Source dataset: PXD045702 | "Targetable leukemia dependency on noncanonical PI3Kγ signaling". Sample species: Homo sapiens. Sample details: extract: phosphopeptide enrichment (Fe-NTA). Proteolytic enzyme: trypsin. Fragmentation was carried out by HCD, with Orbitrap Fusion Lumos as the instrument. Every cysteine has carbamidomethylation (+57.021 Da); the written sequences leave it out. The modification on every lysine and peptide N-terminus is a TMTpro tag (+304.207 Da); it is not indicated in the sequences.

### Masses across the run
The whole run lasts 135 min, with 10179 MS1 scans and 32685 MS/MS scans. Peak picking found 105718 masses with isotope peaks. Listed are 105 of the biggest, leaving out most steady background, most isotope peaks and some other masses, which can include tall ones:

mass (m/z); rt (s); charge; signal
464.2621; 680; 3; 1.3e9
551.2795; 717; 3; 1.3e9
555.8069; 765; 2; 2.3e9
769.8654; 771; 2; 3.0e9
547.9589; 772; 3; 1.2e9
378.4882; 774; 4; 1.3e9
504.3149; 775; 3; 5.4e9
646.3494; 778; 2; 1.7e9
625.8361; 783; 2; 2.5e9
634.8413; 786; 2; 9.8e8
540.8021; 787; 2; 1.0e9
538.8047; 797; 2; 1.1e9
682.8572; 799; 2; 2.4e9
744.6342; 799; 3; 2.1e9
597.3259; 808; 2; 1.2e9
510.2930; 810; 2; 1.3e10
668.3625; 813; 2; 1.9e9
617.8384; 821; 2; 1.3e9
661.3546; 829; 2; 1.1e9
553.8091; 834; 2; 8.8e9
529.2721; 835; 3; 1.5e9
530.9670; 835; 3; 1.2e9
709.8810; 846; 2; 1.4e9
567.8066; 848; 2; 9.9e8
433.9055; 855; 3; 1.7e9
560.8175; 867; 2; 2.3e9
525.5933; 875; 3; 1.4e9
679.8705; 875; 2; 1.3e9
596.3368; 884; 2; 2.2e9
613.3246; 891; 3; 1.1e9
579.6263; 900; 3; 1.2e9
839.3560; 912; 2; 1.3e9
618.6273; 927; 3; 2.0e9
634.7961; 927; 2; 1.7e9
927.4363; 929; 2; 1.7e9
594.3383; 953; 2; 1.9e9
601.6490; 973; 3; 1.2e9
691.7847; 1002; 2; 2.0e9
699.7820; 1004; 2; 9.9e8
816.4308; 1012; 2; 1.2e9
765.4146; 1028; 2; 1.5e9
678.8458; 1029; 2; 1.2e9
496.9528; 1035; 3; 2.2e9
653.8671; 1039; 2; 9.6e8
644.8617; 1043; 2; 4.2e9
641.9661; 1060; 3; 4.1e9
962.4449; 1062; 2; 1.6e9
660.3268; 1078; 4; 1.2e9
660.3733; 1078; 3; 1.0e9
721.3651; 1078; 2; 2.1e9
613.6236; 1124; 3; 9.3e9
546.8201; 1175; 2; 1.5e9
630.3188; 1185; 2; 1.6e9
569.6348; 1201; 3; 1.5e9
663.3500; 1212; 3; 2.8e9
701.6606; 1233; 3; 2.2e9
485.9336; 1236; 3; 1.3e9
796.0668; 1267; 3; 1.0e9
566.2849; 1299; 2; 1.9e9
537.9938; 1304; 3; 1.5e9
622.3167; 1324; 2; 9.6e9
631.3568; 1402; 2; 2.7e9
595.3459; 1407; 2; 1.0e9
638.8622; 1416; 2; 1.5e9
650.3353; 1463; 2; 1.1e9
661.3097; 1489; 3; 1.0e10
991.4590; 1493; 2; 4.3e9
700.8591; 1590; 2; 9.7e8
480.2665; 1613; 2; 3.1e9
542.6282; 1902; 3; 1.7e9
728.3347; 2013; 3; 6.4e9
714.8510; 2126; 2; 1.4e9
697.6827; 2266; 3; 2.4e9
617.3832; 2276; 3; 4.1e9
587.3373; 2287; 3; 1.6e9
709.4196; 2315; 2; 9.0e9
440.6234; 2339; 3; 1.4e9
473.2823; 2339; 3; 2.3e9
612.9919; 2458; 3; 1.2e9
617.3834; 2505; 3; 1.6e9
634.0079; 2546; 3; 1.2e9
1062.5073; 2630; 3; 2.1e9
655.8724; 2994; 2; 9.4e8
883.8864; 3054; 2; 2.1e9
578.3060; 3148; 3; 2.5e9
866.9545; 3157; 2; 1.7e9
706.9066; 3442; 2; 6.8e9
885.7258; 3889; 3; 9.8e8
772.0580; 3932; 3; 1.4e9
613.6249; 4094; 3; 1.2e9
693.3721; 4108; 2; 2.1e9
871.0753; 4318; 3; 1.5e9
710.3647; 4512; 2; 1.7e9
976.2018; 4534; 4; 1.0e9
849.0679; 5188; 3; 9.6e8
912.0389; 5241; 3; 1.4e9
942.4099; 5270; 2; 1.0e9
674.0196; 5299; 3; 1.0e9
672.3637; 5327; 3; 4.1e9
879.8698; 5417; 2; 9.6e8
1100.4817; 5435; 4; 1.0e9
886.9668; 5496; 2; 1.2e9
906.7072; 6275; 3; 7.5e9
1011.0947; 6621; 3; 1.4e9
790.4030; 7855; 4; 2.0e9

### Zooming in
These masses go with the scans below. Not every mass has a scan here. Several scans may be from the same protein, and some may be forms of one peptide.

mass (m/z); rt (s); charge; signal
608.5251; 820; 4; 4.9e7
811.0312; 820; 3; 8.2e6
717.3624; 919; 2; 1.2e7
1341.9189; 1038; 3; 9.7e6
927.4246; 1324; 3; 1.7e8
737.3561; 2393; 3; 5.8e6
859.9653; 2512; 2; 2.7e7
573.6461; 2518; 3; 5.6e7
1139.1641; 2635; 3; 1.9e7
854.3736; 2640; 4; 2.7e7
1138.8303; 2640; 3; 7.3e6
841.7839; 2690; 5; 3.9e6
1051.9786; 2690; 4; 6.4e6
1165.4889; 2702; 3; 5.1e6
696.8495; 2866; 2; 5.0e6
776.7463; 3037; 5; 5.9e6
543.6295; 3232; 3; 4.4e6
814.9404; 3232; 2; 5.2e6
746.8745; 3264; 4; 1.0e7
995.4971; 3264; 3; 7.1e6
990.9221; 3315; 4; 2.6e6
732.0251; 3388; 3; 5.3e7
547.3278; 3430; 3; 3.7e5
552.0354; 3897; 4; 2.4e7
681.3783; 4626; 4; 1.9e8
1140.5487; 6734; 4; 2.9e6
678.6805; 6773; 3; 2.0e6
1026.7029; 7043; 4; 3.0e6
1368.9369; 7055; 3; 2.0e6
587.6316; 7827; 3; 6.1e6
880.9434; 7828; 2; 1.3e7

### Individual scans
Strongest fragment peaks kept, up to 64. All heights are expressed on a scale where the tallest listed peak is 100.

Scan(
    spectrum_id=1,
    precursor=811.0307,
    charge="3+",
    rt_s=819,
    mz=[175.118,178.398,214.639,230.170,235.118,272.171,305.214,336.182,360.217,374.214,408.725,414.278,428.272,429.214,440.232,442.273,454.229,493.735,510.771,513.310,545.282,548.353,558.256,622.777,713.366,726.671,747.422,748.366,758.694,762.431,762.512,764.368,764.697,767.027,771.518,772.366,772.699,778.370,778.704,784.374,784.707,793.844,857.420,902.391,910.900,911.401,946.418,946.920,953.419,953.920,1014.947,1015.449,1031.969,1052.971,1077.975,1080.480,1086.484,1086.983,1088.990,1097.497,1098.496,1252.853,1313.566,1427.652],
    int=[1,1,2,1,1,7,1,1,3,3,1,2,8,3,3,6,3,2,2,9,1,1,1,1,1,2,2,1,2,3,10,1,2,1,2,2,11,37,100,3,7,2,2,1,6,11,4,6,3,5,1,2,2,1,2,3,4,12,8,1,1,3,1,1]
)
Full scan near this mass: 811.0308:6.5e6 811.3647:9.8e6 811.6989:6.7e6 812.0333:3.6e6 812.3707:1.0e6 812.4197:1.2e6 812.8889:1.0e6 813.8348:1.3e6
Best hit: HAPHCLS(+79.97)EEEGEQDRPR (99%)
Source protein: DnaJ homolog subfamily B member 6 (DNAJB6, O75190)
Assigned peaks: 175.118 [y1], 272.171 [y2], 428.272 [y3], 214.639 [y3^2+], 336.182 [y5^2+], 857.420 [y7], 429.214 [y7^2+], 493.735 [y8^2+], 558.256 [y9^2+], 622.777 [y10^2+], 442.273 [b1], 513.310 [b2], 747.422 [b4], 374.214 [b4^2+], 454.229 [b5^2+], 510.771 [b6^2+], 1097.497 [y9-H2O], 1313.566 [y11-H3PO4], 793.844 [y13-H3PO4^2+], 910.900 [y15-H3PO4^2+], 946.418 [y16-H3PO4^2+], 545.282 [b7-H3PO4^2+], 953.419 [b14-H3PO4^2+], 414.278 [a1], 778.370 [p-H3PO4^3+], 305.214 [tag ion], 778.704 [p-H3PO4^3+ M+1], 911.401 [y15-H3PO4^2+ M+1], 946.920 [y16-H3PO4^2+ M+1], 953.920 [b14-H3PO4^2+ M+1], 1098.496 [y9-H2O M+1]

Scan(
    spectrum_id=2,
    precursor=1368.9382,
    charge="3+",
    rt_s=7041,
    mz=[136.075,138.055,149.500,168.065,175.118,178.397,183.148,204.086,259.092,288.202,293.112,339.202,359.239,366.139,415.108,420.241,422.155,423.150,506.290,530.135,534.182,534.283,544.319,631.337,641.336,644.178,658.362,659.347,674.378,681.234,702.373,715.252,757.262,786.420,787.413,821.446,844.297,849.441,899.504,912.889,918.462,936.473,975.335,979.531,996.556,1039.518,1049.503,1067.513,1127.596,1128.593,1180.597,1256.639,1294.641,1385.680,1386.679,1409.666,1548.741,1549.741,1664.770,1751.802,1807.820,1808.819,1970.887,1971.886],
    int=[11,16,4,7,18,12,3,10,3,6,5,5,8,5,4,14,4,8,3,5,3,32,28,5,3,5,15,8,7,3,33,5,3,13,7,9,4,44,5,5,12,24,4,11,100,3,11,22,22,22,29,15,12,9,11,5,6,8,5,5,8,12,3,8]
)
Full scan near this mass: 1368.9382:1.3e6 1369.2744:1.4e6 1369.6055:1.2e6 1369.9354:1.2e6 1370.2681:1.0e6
Best hit: DNPAFSMLNDS(+79.97)DDDVIYGSDYEEMPLQNGQAIR selected as M+1 (95%)
Source protein: Transmembrane protein 181 (TMEM181, Q9P2C4)
Assigned peaks: 175.118 [y1], 288.202 [y2], 359.239 [y3], 544.319 [y5], 658.362 [y6], 786.420 [y7], 899.504 [y8], 996.556 [y9], 1127.596 [y10], 1256.639 [y11], 1385.680 [y12], 1548.741 [y13], 1807.820 [y16], 1970.887 [y17], 420.241 [b1], 534.283 [b2], 631.337 [b3], 702.373 [b4], 849.441 [b5], 936.473 [b6], 1067.513 [b7], 1180.597 [b8], 1294.641 [b9], 1409.666 [b10], 641.336 [y6-NH3], 979.531 [y9-NH3], 918.462 [b6-H2O], 1049.503 [b7-H2O], 506.290 [a2], 674.378 [a4], 821.446 [a5], 1039.518 [a7], 259.092 [int(EE)], 293.112 [int(YE)], 339.202 [int(PLQ)], 422.155 [int(YEE)], 423.150 [int(YGSD)], 136.075 [imm. Y], 1128.593 [y10 M+1], 1386.679 [y12 M+1], 1549.741 [y13 M+1], 1808.819 [y16 M+1], 1971.886 [y17 M+1]

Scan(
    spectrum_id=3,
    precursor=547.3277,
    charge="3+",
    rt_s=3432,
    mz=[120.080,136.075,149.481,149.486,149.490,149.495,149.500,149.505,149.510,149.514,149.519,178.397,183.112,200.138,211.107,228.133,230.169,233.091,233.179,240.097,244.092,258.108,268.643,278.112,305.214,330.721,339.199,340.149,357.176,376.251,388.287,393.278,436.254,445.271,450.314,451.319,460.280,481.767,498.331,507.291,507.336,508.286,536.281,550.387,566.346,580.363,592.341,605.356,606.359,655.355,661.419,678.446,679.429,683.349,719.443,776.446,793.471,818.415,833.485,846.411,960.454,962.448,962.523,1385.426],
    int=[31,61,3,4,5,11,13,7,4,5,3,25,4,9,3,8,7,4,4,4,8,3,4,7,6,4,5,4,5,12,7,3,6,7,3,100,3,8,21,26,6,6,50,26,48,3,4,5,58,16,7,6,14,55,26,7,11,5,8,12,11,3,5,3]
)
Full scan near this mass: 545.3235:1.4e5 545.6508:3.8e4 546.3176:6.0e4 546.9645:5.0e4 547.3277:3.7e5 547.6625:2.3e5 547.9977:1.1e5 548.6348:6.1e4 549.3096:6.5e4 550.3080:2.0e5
Best hit: MAVLNEQVK (99%)
Source protein: Nuclear autoantigenic sperm protein (NASP, P49321)
Assigned peaks: 451.319 [y1], 550.387 [y2], 678.446 [y3], 436.254 [b1], 507.291 [b2], 606.359 [b3], 719.443 [b4], 833.485 [b5], 962.523 [b6], 661.419 [y3-NH3], 357.176 [int(LNE)], 305.214 [tag ion]

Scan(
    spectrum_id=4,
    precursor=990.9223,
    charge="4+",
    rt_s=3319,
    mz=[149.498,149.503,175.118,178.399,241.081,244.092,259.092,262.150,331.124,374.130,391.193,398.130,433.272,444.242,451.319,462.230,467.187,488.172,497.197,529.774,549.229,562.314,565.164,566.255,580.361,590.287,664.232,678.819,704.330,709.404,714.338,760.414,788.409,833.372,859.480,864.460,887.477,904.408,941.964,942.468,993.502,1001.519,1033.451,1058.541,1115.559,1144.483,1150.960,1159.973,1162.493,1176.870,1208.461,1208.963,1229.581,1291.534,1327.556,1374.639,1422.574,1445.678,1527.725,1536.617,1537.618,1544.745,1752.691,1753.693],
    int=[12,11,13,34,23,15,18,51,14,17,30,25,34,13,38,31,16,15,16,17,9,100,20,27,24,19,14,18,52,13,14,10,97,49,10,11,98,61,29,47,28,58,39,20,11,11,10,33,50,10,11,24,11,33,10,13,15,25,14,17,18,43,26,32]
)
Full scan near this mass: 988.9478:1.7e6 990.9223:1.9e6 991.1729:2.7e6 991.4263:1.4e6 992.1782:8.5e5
Best hit: QEPEVNGGSGDAVPS(+79.97)GNEVSENMEEEAENQAESR selected as M+1 (85%); QEPEVNGGSGDAVPSGNEVS(+79.97)ENMEEEAENQAESR selected as M+1 (10%); QEPEVNGGSGDAVPS(+79.97)GN(+0.98)EVSENMEEEAENQAESR (5%)
Source protein: Nuclear autoantigenic sperm protein (NASP, P49321)
Assigned peaks, taking the likeliest candidate: 175.118 [y1], 262.150 [y2], 391.193 [y3], 462.230 [y4], 590.287 [y5], 704.330 [y6], 833.372 [y7], 904.408 [y8], 1033.451 [y9], 1162.493 [y10], 1291.534 [y11], 1422.574 [y12], 1536.617 [y13], 1752.691 [y15], 1208.461 [y21^2+], 433.272 [b1], 562.314 [b2], 788.409 [b4], 887.477 [b5], 1001.519 [b6], 1058.541 [b7], 1115.559 [b8], 1374.639 [b11], 1445.678 [b12], 1544.745 [b13], 1144.483 [y10-H2O], 1527.725 [b13-NH3], 760.414 [a4], 859.480 [a5], 241.081 [int(EE-H2O)], 244.092 [int(NE)], 259.092 [int(EE)], 331.124 [int(SEN)], 565.164 [int(PS(+79.97)GNE)], 664.232 [int(PS(+79.97)GNEV)], 1208.963 [y21^2+ M+1], 1537.618 [y13 M+1], 1753.693 [y15 M+1]

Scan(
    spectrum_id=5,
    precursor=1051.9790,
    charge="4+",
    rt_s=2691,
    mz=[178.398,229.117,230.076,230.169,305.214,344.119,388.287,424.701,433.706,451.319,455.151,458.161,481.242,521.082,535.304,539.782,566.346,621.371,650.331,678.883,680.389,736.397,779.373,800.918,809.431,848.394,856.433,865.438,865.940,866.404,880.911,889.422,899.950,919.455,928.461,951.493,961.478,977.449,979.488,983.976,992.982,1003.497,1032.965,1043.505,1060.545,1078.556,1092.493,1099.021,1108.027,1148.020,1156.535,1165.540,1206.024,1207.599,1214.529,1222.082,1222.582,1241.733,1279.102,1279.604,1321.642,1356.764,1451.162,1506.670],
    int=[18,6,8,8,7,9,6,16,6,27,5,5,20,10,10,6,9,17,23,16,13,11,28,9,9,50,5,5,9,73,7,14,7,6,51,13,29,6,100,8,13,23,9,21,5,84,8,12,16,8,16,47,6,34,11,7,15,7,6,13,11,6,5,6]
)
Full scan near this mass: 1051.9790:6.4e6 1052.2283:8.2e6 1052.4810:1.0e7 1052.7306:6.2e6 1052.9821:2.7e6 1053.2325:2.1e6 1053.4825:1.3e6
Best hit: TEDESLVENNDNIDETEGS(+79.97)EEDDKENDK (99%)
Source protein: a variant or close relative of Nuclear autoantigenic sperm protein (NASP, P49321)
Assigned peaks: 451.319 [y1], 566.346 [y2], 680.389 [y3], 809.431 [y4], 1241.733 [y5], 621.371 [y5^2+], 1356.764 [y6], 678.883 [y6^2+], 736.397 [y7^2+], 800.918 [y8^2+], 865.438 [y9^2+], 977.449 [y11^2+], 1092.493 [y13^2+], 1214.529 [y15^2+], 535.304 [b2], 650.331 [b3], 779.373 [b4], 866.404 [b5], 979.488 [b6], 1078.556 [b7], 1207.599 [b8], 1321.642 [b9], 856.433 [y9-H2O^2+], 899.950 [y10-H3PO4^2+], 928.461 [y11-H3PO4^2+], 992.982 [y12-H3PO4^2+], 1032.965 [y12-H2O^2+], 1043.505 [y13-H3PO4^2+], 1108.027 [y14-H3PO4^2+], 1148.020 [y14-H2O^2+], 1165.540 [y15-H3PO4^2+], 1206.024 [y15-NH3^2+], 1222.082 [y16-H3PO4^2+], 1279.102 [y17-H3PO4^2+], 848.394 [b5-H2O], 961.478 [b6-H2O], 1060.545 [b7-H2O], 951.493 [a6], 229.117 [int(VE)], 230.076 [int(ND)], 344.119 [int(NND)], 458.161 [int(NNDN)], 305.214 [tag ion], 865.940 [y9^2+ M+1], 1222.582 [y16-H3PO4^2+ M+1], 1279.604 [y17-H3PO4^2+ M+1]

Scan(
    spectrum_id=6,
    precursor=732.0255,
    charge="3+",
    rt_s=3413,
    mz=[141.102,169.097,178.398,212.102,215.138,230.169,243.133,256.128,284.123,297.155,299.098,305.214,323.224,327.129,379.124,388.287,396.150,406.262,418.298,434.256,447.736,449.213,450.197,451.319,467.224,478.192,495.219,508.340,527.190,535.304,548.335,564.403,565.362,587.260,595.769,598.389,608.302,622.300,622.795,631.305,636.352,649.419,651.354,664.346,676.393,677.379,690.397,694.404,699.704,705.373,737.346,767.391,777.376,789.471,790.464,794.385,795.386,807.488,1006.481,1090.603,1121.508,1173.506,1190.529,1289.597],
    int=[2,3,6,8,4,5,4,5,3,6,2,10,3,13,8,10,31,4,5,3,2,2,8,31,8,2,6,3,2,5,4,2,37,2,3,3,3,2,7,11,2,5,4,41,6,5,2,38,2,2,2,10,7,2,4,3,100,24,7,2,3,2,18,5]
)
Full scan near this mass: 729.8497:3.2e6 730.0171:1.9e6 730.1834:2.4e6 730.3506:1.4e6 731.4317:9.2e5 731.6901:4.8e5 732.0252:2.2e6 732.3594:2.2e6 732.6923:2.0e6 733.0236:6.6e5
Best hit: TEEMPNDS(+79.97)VLENK (99%)
Source protein: Nuclear autoantigenic sperm protein (NASP, P49321)
Assigned peaks: 451.319 [y1], 565.362 [y2], 694.404 [y3], 807.488 [y4], 406.262 [b1], 535.304 [b2], 664.346 [b3], 795.386 [b4], 1006.481 [b6], 1121.508 [b7], 548.335 [y2-NH3], 676.393 [y3-H2O], 677.379 [y3-NH3], 789.471 [y4-H2O], 790.464 [y4-NH3], 1090.603 [y7-H3PO4], 651.354 [y9-H3PO4^2+], 777.376 [b4-H2O], 1190.529 [b8-H3PO4], 1289.597 [b9-H3PO4], 636.352 [a3], 767.391 [a4], 212.102 [int(PN)], 215.138 [int(LE-CO)], 243.133 [int(LE)], 327.129 [int(PND)], 305.214 [tag ion]

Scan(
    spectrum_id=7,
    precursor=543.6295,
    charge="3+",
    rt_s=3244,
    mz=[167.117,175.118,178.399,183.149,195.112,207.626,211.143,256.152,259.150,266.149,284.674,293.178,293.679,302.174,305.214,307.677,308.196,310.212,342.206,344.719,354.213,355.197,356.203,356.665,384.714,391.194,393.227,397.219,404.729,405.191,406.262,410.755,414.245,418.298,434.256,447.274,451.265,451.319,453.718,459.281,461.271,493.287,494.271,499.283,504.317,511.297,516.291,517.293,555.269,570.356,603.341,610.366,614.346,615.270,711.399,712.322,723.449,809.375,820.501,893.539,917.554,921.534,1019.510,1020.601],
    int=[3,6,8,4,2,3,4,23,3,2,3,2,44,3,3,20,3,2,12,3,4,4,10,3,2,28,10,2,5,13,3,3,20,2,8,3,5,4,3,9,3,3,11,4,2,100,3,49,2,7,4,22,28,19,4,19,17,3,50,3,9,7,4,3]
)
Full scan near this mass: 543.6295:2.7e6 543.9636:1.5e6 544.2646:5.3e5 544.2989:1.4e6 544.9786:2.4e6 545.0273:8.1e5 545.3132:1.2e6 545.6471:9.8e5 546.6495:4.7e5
Best hit: ET(+79.97)PPPLVPPAAR (99%)
Source protein: Methylosome protein WDR77 (WDR77, Q9BQA1)
Assigned peaks: 175.118 [y1], 414.245 [y4], 207.626 [y4^2+], 511.297 [y5], 256.152 [y5^2+], 610.366 [y6], 723.449 [y7], 820.501 [y8], 410.755 [y8^2+], 917.554 [y9], 459.281 [y9^2+], 434.256 [b1], 615.270 [b2], 712.322 [b3], 809.375 [b4], 1019.510 [b6], 397.219 [y4-NH3], 494.271 [y5-NH3], 517.293 [b2-H3PO4], 614.346 [b3-H3PO4], 711.399 [b4-H3PO4], 921.534 [b6-H3PO4], 1020.601 [b7-H3PO4], 406.262 [a1], 167.117 [int(PP-CO)], 183.149 [int(PL-CO)], 195.112 [int(PP)], 211.143 [int(PL)], 266.149 [int(PPA)], 308.196 [int(PPL)], 310.212 [int(PLV)], 504.317 [int(PPPLV)], 305.214 [tag ion]

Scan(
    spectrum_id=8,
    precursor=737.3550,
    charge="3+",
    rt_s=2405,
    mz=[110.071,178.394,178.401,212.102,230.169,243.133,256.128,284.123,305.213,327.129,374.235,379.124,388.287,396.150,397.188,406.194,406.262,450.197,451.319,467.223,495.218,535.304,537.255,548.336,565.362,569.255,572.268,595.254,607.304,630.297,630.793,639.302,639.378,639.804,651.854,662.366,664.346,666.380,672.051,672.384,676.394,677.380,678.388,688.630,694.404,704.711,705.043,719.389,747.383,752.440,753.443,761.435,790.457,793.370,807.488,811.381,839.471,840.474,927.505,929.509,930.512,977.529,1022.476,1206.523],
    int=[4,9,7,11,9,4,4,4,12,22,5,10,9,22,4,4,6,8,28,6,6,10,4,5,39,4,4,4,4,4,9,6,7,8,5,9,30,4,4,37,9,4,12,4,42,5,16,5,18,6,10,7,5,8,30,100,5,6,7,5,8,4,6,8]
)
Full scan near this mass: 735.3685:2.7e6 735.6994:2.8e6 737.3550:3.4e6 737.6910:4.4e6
Compared with scan 6, the neutral mass is about 15.99 Da heavier. Shared peaks include that scan's b1, b2, b3, y1, y2, y3 and y4. Shifted by that mass: that scan's b4 to 811.381, b6 to 1022.476.
Best hit: TEEM(+15.99)PNDS(+79.97)VLENK (99%)
Source protein: Nuclear autoantigenic sperm protein (NASP, P49321)
Assigned peaks: 451.319 [y1], 565.362 [y2], 694.404 [y3], 807.488 [y4], 406.262 [b1], 535.304 [b2], 664.346 [b3], 811.381 [b4], 1022.476 [b6], 548.336 [y2-NH3], 676.394 [y3-H2O], 677.380 [y3-NH3], 790.457 [y4-NH3], 747.383 [b4-CH4SO], 793.370 [b4-H2O], 1206.523 [b8-H3PO4], 212.102 [int(PN)], 243.133 [int(LE)], 327.129 [int(PND)], 305.213 [tag ion]

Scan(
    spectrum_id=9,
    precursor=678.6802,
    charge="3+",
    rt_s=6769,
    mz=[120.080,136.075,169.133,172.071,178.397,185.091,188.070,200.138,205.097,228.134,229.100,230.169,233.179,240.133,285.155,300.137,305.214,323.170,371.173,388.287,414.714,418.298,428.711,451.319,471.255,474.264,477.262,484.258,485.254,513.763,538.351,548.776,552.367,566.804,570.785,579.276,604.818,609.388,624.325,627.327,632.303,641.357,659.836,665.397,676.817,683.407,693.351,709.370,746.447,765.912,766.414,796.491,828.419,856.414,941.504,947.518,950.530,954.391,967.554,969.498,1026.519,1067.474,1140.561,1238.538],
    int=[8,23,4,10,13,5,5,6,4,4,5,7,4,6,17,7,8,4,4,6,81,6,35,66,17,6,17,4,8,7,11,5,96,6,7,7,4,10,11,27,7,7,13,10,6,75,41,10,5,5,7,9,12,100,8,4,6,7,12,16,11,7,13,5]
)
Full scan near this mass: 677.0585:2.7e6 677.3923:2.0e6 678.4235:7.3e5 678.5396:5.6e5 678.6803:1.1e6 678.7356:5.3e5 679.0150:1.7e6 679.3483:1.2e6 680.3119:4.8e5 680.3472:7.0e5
Best hit: GDFS(+79.97)YIGNLMTK (99%)
Source protein: Condensin complex subunit 3 (NCAPG, Q9BPX3)
Assigned peaks: 451.319 [y1], 552.367 [y2], 683.407 [y3], 796.491 [y4], 967.554 [y6], 477.262 [b2], 624.325 [b3], 954.391 [b5], 1067.474 [b6], 1238.538 [b8], 665.397 [y3-H2O], 950.530 [y6-NH3], 693.351 [b4-H3PO4], 856.414 [b5-H3PO4], 969.498 [b6-H3PO4], 1026.519 [b7-H3PO4], 1140.561 [b8-H3PO4], 172.071 [int(GN)], 200.138 [int(NL-CO)], 228.134 [int(NL)], 285.155 [int(IGN)], 120.080 [imm. F], 136.075 [imm. Y], 305.214 [tag ion]

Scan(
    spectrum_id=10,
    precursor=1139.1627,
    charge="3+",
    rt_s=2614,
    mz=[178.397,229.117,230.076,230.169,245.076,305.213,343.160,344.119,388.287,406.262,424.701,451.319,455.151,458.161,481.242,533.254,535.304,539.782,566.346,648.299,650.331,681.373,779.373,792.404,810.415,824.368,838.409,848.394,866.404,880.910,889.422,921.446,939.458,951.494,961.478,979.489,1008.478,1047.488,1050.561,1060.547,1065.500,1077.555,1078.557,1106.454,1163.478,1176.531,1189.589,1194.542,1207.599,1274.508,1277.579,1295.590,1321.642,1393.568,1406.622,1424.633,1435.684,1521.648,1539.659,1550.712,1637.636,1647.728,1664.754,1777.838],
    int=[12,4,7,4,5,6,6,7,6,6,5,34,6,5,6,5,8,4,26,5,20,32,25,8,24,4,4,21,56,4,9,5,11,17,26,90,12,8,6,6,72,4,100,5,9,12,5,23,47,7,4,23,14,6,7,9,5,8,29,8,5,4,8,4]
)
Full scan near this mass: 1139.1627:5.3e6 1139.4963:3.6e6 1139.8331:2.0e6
Best hit: TEDESLVENNDNIDETEGS(+79.97)EEDDK selected as M+1 (99%)
Source protein: a variant or close relative of Nuclear autoantigenic sperm protein (NASP, P49321)
Assigned peaks: 451.319 [y1], 566.346 [y2], 681.373 [y3], 810.415 [y4], 939.458 [y5], 1106.454 [y6], 1163.478 [y7], 1393.568 [y9], 1637.636 [y11], 406.262 [b1], 535.304 [b2], 650.331 [b3], 779.373 [b4], 866.404 [b5], 979.489 [b6], 1078.557 [b7], 1207.599 [b8], 1321.642 [b9], 1435.684 [b10], 1550.712 [b11], 1664.754 [b12], 1777.838 [b13], 792.404 [y4-H2O], 921.446 [y5-H2O], 1008.478 [y6-H3PO4], 1065.500 [y7-H3PO4], 533.254 [y7-H3PO4^2+], 1194.542 [y8-H3PO4], 1274.508 [y8-H2O], 1295.590 [y9-H3PO4], 648.299 [y9-H3PO4^2+], 1424.633 [y10-H3PO4], 1539.659 [y11-H3PO4], 848.394 [b5-H2O], 961.478 [b6-H2O], 1060.547 [b7-H2O], 1189.589 [b8-H2O], 1647.728 [b12-NH3], 838.409 [a5], 951.494 [a6], 1050.561 [a7], 229.117 [int(VE)], 230.076 [int(ND)], 245.076 [int(ED)], 343.160 [int(VEN)], 344.119 [int(NND)], 458.161 [int(NNDN)], 305.213 [tag ion]

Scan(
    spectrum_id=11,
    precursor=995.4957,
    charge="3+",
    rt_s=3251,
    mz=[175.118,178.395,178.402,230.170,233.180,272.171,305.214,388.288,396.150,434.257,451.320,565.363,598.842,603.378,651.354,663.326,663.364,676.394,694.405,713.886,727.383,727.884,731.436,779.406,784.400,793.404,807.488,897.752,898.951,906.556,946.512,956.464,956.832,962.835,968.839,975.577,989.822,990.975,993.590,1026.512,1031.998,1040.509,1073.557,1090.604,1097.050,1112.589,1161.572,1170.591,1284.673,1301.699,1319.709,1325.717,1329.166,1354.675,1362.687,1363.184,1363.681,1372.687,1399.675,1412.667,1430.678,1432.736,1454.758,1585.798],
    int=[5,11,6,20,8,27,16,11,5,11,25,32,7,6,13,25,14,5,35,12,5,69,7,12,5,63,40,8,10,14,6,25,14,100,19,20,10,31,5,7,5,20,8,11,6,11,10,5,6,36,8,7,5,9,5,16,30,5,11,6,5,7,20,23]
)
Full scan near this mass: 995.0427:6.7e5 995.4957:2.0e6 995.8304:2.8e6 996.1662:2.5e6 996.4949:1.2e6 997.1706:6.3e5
Relative to scan 6, this peptide measures about 790.41 Da heavier. Shared peaks include that scan's y1, y2, y3 and y4. Shifted by that mass: scan 6's b2 to 1325.717 (b6 here), b3 to 1454.758 (b7 here), b4 to 1585.798 (b8 here).
Best hit: ENDKTEEMPNDS(+79.97)VLENK (99%)
Source protein: Nuclear autoantigenic sperm protein (NASP, P49321)
Assigned peaks: 451.320 [y1], 565.363 [y2], 694.405 [y3], 807.488 [y4], 906.556 [y5], 1073.557 [y6], 1399.675 [y9], 1161.572 [y14^2+], 434.257 [b1], 663.326 [b3], 598.842 [b5^2+], 1325.717 [b6], 663.364 [b6^2+], 1454.758 [b7], 727.884 [b7^2+], 1585.798 [b8], 793.404 [b8^2+], 898.951 [b10^2+], 956.464 [b11^2+], 676.394 [y3-H2O], 975.577 [y6-H3PO4], 1090.604 [y7-H3PO4], 1301.699 [y9-H3PO4], 651.354 [y9-H3PO4^2+], 1432.736 [y10-H3PO4], 1112.589 [y14-H3PO4^2+], 784.400 [b8-H2O^2+], 990.975 [b12-H3PO4^2+], 1040.509 [b13-H3PO4^2+], 1097.050 [b14-H3PO4^2+], 962.835 [p-H3PO4^3+], 989.822 [p-NH3^3+], 305.214 [tag ion]

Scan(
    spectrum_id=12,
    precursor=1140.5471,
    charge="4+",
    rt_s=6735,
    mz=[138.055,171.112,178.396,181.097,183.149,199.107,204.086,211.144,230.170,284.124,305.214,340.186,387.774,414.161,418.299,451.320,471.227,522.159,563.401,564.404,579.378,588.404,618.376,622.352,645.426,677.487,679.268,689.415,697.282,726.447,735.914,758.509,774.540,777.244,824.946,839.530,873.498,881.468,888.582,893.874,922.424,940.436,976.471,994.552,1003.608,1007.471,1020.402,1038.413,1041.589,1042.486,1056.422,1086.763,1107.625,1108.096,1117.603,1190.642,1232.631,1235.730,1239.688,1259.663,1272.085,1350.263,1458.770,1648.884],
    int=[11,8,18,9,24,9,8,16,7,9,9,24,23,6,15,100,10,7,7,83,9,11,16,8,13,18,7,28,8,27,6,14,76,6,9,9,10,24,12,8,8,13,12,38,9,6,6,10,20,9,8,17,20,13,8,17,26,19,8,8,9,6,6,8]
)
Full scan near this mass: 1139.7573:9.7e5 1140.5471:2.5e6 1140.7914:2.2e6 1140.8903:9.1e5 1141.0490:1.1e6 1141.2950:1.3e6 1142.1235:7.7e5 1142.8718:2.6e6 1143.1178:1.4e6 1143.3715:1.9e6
Best hit: unidentified

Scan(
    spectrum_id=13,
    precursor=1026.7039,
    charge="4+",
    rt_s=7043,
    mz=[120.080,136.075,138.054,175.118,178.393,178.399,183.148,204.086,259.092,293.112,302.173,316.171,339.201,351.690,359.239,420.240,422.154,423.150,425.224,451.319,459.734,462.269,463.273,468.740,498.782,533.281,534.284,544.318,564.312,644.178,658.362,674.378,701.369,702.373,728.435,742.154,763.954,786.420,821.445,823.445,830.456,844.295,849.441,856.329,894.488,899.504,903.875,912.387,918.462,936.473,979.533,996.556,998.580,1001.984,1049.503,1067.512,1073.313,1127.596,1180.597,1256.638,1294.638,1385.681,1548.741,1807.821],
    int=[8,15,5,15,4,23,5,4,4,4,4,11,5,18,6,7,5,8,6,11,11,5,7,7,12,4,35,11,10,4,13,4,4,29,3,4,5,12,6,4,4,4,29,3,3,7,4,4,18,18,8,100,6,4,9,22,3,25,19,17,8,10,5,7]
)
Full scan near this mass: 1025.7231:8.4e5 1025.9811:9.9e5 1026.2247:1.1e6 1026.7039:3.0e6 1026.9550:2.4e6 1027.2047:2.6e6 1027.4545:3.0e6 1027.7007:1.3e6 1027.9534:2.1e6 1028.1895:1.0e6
Best hit: DNPAFSMLNDS(+79.97)DDDVIYGSDYEEMPLQNGQAIR (95%)
Source protein: Transmembrane protein 181 (TMEM181, Q9P2C4)
Assigned peaks: 175.118 [y1], 359.239 [y3], 544.318 [y5], 658.362 [y6], 786.420 [y7], 899.504 [y8], 996.556 [y9], 498.782 [y9^2+], 1127.596 [y10], 1256.638 [y11], 1385.681 [y12], 1548.741 [y13], 1807.821 [y16], 420.240 [b1], 534.284 [b2], 702.373 [b4], 849.441 [b5], 936.473 [b6], 1067.512 [b7], 1180.597 [b8], 1294.638 [b9], 979.533 [y9-NH3], 918.462 [b6-H2O], 1049.503 [b7-H2O], 674.378 [a4], 821.445 [a5], 259.092 [int(EE)], 293.112 [int(YE)], 339.201 [int(PLQ)], 422.154 [int(YEE)], 423.150 [int(YGSD)], 120.080 [imm. F], 136.075 [imm. Y]

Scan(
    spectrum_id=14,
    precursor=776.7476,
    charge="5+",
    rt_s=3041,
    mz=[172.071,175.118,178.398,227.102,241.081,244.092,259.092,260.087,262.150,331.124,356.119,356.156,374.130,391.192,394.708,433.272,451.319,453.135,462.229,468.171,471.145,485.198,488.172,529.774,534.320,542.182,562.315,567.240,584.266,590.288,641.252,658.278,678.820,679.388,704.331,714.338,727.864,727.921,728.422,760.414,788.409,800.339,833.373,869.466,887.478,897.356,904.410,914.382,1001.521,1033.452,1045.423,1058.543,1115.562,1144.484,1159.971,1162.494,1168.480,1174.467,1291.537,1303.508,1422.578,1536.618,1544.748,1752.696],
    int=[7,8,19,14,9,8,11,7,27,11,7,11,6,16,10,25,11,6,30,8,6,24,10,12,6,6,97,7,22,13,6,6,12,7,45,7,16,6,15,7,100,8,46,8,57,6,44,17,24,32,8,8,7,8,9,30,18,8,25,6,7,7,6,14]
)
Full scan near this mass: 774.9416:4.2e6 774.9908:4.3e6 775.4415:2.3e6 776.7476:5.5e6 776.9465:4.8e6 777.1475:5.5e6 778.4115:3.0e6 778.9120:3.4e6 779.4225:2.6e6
Best hit: QEPEVNGGSGDAVPSGNEVSENMEEEAENQAESR (99%)
Source protein: Nuclear autoantigenic sperm protein (NASP, P49321)
Assigned peaks: 175.118 [y1], 262.150 [y2], 391.192 [y3], 462.229 [y4], 590.288 [y5], 704.331 [y6], 833.373 [y7], 904.410 [y8], 1033.452 [y9], 1162.494 [y10], 1291.537 [y11], 1422.578 [y12], 1536.618 [y13], 1752.696 [y15], 1168.480 [y21^2+], 433.272 [b1], 562.315 [b2], 788.409 [b4], 887.478 [b5], 1001.521 [b6], 1058.543 [b7], 1115.562 [b8], 1544.748 [b13], 1144.484 [y10-H2O], 1159.971 [y21-NH3^2+], 869.466 [b5-H2O], 534.320 [a2], 760.414 [a4], 172.071 [int(NG)], 227.102 [int(EP)], 241.081 [int(EE-H2O)], 244.092 [int(NE)], 259.092 [int(EE)], 260.087 [int(SGD)], 331.124 [int(SEN)], 356.156 [int(PSGN)], 485.198 [int(PSGNE)], 584.266 [int(PSGNEV)]

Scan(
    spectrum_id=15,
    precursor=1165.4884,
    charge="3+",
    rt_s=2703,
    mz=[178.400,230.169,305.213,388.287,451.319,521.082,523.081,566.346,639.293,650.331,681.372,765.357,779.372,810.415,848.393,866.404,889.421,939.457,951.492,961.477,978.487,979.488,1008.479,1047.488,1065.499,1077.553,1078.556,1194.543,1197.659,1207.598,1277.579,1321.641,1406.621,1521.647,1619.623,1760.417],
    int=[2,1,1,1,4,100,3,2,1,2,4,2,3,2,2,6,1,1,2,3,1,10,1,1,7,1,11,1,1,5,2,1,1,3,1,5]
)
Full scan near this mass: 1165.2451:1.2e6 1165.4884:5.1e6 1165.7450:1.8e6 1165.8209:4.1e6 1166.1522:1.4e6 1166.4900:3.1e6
Against scan 5, this peptide measures about 710.44 Da lighter. Shared peaks include that scan's b4, b5, b6, b7, b8, b9, y1 and y2.
Best hit: TEDESLVENNDNIDET(+79.97)EGS(+79.97)EEDDK (99%)
Source protein: a variant or close relative of Nuclear autoantigenic sperm protein (NASP, P49321)
Assigned peaks: 451.319 [y1], 566.346 [y2], 681.372 [y3], 810.415 [y4], 939.457 [y5], 650.331 [b3], 779.372 [b4], 866.404 [b5], 979.488 [b6], 1078.556 [b7], 1207.598 [b8], 1321.641 [b9], 1008.479 [y6-H3PO4], 1065.499 [y7-H3PO4], 1194.543 [y8-H3PO4], 1619.623 [y11-H3PO4], 848.393 [b5-H2O], 961.477 [b6-H2O], 951.492 [a6], 305.213 [tag ion]

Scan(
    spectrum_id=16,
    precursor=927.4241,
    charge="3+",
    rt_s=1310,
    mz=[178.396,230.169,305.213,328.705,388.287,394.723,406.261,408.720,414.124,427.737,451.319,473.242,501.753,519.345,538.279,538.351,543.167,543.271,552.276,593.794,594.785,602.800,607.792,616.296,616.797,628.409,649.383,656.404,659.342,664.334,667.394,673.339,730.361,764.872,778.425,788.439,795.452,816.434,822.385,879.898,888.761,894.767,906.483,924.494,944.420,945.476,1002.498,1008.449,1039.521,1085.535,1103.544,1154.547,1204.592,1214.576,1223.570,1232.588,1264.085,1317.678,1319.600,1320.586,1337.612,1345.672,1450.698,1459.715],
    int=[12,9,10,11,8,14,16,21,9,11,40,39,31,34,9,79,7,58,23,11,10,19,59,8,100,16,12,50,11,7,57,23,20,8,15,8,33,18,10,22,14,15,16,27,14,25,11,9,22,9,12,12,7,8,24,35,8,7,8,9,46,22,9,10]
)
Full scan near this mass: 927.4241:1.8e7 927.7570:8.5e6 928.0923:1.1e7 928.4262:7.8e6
Best hit: TLHCEGTEINS(+79.97)DDEQESK (99%)
Source protein: Condensin complex subunit 3 (NCAPG, Q9BPX3)
Assigned peaks: 451.319 [y1], 538.351 [y2], 667.394 [y3], 795.452 [y4], 924.494 [y5], 1039.521 [y6], 1154.547 [y7], 406.261 [b1], 519.345 [b2], 656.404 [b3], 328.705 [b3^2+], 816.434 [b4], 408.720 [b4^2+], 945.476 [b5], 473.242 [b5^2+], 1002.498 [b6], 501.753 [b6^2+], 1103.544 [b7], 552.276 [b7^2+], 1232.588 [b8], 616.797 [b8^2+], 1345.672 [b9], 673.339 [b9^2+], 1459.715 [b10], 730.361 [b10^2+], 649.383 [y3-H2O], 778.425 [y4-NH3], 906.483 [y5-H2O], 1223.570 [y8-H3PO4], 1337.612 [y9-H3PO4], 1450.698 [y10-H3PO4], 1085.535 [b7-H2O], 543.271 [b7-H2O^2+], 1214.576 [b8-H2O], 607.792 [b8-H2O^2+], 664.334 [b9-H2O^2+], 764.872 [b11-H3PO4^2+], 822.385 [b12-H3PO4^2+], 879.898 [b13-H3PO4^2+], 944.420 [b14-H3PO4^2+], 1008.449 [b15-H3PO4^2+], 628.409 [a3], 788.439 [a4], 1204.592 [a8], 1317.678 [a9], 894.767 [p-H3PO4^3+], 305.213 [tag ion]

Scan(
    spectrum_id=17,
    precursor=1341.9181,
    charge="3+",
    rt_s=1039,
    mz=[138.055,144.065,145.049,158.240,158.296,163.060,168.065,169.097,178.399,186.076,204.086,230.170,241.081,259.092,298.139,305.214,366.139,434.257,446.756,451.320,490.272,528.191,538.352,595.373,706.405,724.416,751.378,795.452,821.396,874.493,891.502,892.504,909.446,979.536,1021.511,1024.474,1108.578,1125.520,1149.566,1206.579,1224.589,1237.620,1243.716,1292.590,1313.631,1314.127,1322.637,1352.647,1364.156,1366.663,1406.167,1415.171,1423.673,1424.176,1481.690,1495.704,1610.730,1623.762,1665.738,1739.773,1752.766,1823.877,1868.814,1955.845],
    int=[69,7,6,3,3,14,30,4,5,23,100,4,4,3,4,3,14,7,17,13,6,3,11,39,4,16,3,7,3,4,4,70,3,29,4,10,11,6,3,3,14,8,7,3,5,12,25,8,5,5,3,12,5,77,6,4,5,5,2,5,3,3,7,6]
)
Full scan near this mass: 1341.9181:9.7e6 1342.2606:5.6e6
Best hit: EN(+1378.48)GTDTVQEEEESPAEGSK selected as M+1 (90%)
Source protein: Hypoxia up-regulated protein 1 (HYOU1, Q9Y4L1)
Assigned peaks: 451.320 [y1], 538.352 [y2], 595.373 [y3], 724.416 [y4], 795.452 [y5], 892.504 [y6], 446.756 [y6^2+], 979.536 [y7], 490.272 [y7^2+], 1108.578 [y8], 1237.620 [y9], 1366.663 [y10], 1495.704 [y11], 1623.762 [y12], 1823.877 [y14], 434.257 [b1], 821.396 [b5], 1021.511 [b7], 1149.566 [b8], 1665.738 [b12], 1752.766 [b13], 706.405 [y4-H2O], 874.493 [y6-H2O], 138.055 [oxonium HexNAc fragment], 144.065 [oxonium HexNAc fragment], 168.065 [oxonium HexNAc-2H2O], 186.076 [oxonium HexNAc-H2O], 204.086 [oxonium HexNAc], 366.139 [oxonium HexHexNAc], 528.191 [oxonium Hex2HexNAc], 1125.520 [Y4^3+], 1322.637 [Y0^2+], 1424.176 [Y1^2+], 169.097 [int(PA)], 241.081 [int(EE-H2O)], 259.092 [int(EE)], 298.139 [int(PAE)], 305.214 [tag ion]

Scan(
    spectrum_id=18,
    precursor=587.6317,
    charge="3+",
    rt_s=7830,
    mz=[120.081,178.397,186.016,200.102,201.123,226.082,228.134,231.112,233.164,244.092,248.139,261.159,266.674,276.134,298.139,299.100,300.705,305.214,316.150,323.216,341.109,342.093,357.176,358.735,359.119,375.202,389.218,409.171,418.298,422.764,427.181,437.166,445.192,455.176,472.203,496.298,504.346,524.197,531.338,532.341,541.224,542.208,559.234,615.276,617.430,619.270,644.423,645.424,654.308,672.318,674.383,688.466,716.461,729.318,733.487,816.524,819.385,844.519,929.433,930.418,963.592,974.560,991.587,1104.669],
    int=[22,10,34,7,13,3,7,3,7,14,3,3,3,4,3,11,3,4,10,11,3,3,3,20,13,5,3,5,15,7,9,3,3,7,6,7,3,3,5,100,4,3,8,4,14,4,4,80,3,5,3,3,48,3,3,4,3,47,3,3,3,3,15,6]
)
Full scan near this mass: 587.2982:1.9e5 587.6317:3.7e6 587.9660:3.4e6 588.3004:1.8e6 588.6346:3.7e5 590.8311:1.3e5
Best hit: LNLAQFLNEDLS(+79.97) (99%)
Source protein: Condensin complex subunit 3 (NCAPG, Q9BPX3)
Assigned peaks: 186.016 [y1], 299.100 [y2], 418.298 [b1], 532.341 [b2], 645.424 [b3], 716.461 [b4], 844.519 [b5], 991.587 [b6], 1104.669 [b7], 201.123 [y2-H3PO4], 316.150 [y3-H3PO4], 445.192 [y4-H3PO4], 559.234 [y5-H3PO4], 672.318 [y6-H3PO4], 819.385 [y7-H3PO4], 974.560 [b6-NH3], 504.346 [a2], 617.430 [a3], 688.466 [a4], 816.524 [a5], 963.592 [a6], 200.102 [int(AQ)], 226.082 [int(NE-H2O)], 228.134 [int(NL)], 233.164 [int(FL-CO)], 244.092 [int(NE)], 248.139 [int(QF-CO)], 261.159 [int(FL)], 276.134 [int(QF)], 341.109 [int(NED-H2O)], 357.176 [int(LNE)], 359.119 [int(NED)], 375.202 [int(FLN)], 389.218 [int(QFL)], 472.203 [int(LNED)], 120.081 [imm. F], 305.214 [tag ion]

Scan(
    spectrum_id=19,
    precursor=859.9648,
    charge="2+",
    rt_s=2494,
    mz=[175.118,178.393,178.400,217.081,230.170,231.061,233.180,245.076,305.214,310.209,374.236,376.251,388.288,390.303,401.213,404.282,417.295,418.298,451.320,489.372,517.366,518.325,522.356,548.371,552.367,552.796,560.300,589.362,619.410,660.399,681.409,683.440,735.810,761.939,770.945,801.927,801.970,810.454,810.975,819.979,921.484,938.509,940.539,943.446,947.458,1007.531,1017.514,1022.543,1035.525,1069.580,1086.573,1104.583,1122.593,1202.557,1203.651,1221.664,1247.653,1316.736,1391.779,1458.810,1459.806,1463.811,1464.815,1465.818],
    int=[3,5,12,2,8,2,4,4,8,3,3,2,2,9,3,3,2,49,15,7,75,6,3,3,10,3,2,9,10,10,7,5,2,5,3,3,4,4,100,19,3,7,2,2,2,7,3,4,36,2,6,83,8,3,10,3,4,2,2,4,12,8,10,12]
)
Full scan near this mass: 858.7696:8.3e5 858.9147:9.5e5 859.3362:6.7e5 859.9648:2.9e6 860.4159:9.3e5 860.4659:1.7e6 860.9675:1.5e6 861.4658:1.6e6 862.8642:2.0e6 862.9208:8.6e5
Best hit: LVPS(+79.97)QEETK (99%)
Source protein: Nuclear autoantigenic sperm protein (NASP, P49321)
Assigned peaks: 451.320 [y1], 552.367 [y2], 681.409 [y3], 810.454 [y4], 938.509 [y5], 1202.557 [y7], 418.298 [b1], 517.366 [b2], 921.484 [y5-NH3], 1007.531 [y6-H3PO4], 1104.583 [y7-H3PO4], 552.796 [y7-H3PO4^2+], 1203.651 [y8-H3PO4], 683.440 [b4-H3PO4], 940.539 [b6-H3PO4], 1069.580 [b7-H3PO4], 390.303 [a1], 489.372 [a2], 810.975 [p-H3PO4^2+], 305.214 [tag ion]

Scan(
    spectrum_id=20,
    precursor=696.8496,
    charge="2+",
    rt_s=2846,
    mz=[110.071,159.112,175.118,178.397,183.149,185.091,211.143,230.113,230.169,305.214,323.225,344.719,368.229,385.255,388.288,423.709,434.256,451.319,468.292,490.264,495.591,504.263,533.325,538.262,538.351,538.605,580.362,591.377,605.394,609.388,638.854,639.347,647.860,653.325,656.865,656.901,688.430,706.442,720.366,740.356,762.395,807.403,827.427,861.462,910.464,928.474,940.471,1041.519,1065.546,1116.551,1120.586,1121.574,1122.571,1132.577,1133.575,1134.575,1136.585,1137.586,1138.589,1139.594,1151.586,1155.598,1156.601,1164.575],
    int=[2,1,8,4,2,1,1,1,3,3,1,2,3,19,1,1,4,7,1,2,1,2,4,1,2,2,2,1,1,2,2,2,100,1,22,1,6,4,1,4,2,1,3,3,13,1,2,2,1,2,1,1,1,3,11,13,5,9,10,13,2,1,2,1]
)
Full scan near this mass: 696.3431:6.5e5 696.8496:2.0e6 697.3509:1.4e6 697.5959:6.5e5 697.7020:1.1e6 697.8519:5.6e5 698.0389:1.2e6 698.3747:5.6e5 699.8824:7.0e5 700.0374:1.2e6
Best hit: EVYMT(+79.97)PLR (98%)
Source protein: Condensin complex subunit 3 (NCAPG, Q9BPX3)
Assigned peaks: 175.118 [y1], 385.255 [y3], 434.256 [b1], 533.325 [b2], 827.427 [b4], 368.229 [y3-NH3], 468.292 [y4-H3PO4], 762.395 [y6-H3PO4], 861.462 [y7-H3PO4], 910.464 [b5-H3PO4], 647.860 [p-H3PO4^2+], 183.149 [int(PL-CO)], 211.143 [int(PL)], 305.214 [tag ion]

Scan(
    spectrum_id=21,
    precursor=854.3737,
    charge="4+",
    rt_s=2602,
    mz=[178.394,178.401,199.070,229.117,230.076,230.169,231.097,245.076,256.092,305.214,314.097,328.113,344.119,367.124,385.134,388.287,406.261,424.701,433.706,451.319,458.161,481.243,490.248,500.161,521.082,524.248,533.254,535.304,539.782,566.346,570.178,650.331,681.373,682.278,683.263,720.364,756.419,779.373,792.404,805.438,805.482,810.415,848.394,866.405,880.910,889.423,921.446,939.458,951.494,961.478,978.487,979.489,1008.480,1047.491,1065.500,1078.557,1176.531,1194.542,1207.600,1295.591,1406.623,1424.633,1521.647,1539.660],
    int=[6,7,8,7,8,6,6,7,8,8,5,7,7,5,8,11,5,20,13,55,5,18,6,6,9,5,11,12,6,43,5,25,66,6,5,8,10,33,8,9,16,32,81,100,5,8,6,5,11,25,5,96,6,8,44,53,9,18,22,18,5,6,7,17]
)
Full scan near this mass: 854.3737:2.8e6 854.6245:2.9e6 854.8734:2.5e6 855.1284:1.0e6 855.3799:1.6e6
Against scan 15, the neutral mass is about 79.98 Da lighter. The peaks in common include that scan's b6, b7, b8, y1, y2, y3, y4 and y5.
Best hit: TEDESLVENNDNIDETEGS(+79.97)EEDDK (99%)
Source protein: a variant or close relative of Nuclear autoantigenic sperm protein (NASP, P49321)
Assigned peaks: 451.319 [y1], 566.346 [y2], 681.373 [y3], 810.415 [y4], 939.458 [y5], 406.261 [b1], 535.304 [b2], 650.331 [b3], 779.373 [b4], 866.405 [b5], 979.489 [b6], 1078.557 [b7], 1207.600 [b8], 792.404 [y4-H2O], 921.446 [y5-H2O], 1008.480 [y6-H3PO4], 1065.500 [y7-H3PO4], 533.254 [y7-H3PO4^2+], 1194.542 [y8-H3PO4], 1295.591 [y9-H3PO4], 1424.633 [y10-H3PO4], 1539.660 [y11-H3PO4], 848.394 [b5-H2O], 961.478 [b6-H2O], 951.494 [a6], 229.117 [int(VE)], 230.076 [int(ND)], 231.097 [int(ET)], 245.076 [int(ED)], 344.119 [int(NND)], 458.161 [int(NNDN)], 305.214 [tag ion]

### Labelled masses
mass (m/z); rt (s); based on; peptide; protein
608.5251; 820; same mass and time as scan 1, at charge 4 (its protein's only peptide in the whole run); HAPHCLS(+79.97)EEEGEQDRPR; DNAJB6 (rests on one peptide)
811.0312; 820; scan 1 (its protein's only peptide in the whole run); HAPHCLS(+79.97)EEEGEQDRPR; DNAJB6 (rests on one peptide)
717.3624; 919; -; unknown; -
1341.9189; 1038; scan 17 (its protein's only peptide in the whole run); EN(+1378.48)GTDTVQEEEESPAEGSK selected as M+1; HYOU1 (rests on one peptide)
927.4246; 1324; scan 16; TLHCEGTEINS(+79.97)DDEQESK; NCAPG
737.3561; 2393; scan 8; TEEM(+15.99)PNDS(+79.97)VLENK; NASP
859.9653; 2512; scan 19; LVPS(+79.97)QEETK; NASP
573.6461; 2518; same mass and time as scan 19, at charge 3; LVPS(+79.97)QEETK; NASP
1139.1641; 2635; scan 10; TEDESLVENNDNIDETEGS(+79.97)EEDDK selected as M+1; a variant or close relative of NASP
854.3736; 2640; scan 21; TEDESLVENNDNIDETEGS(+79.97)EEDDK; a variant or close relative of NASP
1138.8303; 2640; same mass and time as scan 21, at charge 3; TEDESLVENNDNIDETEGS(+79.97)EEDDK; a variant or close relative of NASP
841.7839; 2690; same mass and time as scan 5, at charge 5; TEDESLVENNDNIDETEGS(+79.97)EEDDKENDK; a variant or close relative of NASP
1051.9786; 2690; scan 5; TEDESLVENNDNIDETEGS(+79.97)EEDDKENDK; a variant or close relative of NASP
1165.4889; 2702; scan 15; TEDESLVENNDNIDET(+79.97)EGS(+79.97)EEDDK; a variant or close relative of NASP
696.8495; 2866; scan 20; EVYMT(+79.97)PLR; NCAPG
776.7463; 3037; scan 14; QEPEVNGGSGDAVPSGNEVSENMEEEAENQAESR; NASP
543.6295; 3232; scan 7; ET(+79.97)PPPLVPPAAR; WDR77
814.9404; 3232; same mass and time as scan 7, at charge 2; ET(+79.97)PPPLVPPAAR; WDR77
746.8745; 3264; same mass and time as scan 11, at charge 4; ENDKTEEMPNDS(+79.97)VLENK; NASP
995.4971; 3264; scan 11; ENDKTEEMPNDS(+79.97)VLENK; NASP
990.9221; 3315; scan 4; QEPEVNGGSGDAVPS(+79.97)GNEVSENMEEEAENQAESR selected as M+1 (modification uncertain); NASP
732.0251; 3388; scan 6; TEEMPNDS(+79.97)VLENK; NASP
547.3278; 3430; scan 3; MAVLNEQVK; NASP
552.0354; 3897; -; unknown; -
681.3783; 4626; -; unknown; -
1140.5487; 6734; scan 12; unknown; -
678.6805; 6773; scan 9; GDFS(+79.97)YIGNLMTK; NCAPG
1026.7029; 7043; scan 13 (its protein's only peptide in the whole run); DNPAFSMLNDS(+79.97)DDDVIYGSDYEEMPLQNGQAIR; TMEM181 (rests on one peptide)
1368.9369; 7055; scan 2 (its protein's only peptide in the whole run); DNPAFSMLNDS(+79.97)DDDVIYGSDYEEMPLQNGQAIR selected as M+1; TMEM181 (rests on one peptide)
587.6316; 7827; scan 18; LNLAQFLNEDLS(+79.97); NCAPG
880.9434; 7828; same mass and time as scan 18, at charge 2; LNLAQFLNEDLS(+79.97); NCAPG

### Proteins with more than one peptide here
- Scans 3, 4, 5, 6, 8, 10, 11, 14, 15, 19 and 21: 7 peptides of Nuclear autoantigenic sperm protein (NASP, P49321) or of its close relatives.
- Scans 9, 16, 18 and 20: 4 peptides of Condensin complex subunit 3 (NCAPG, Q9BPX3). These scans cover residues 387-398, 664-681, 927-934 and 1004-1015 of its 1015 residues.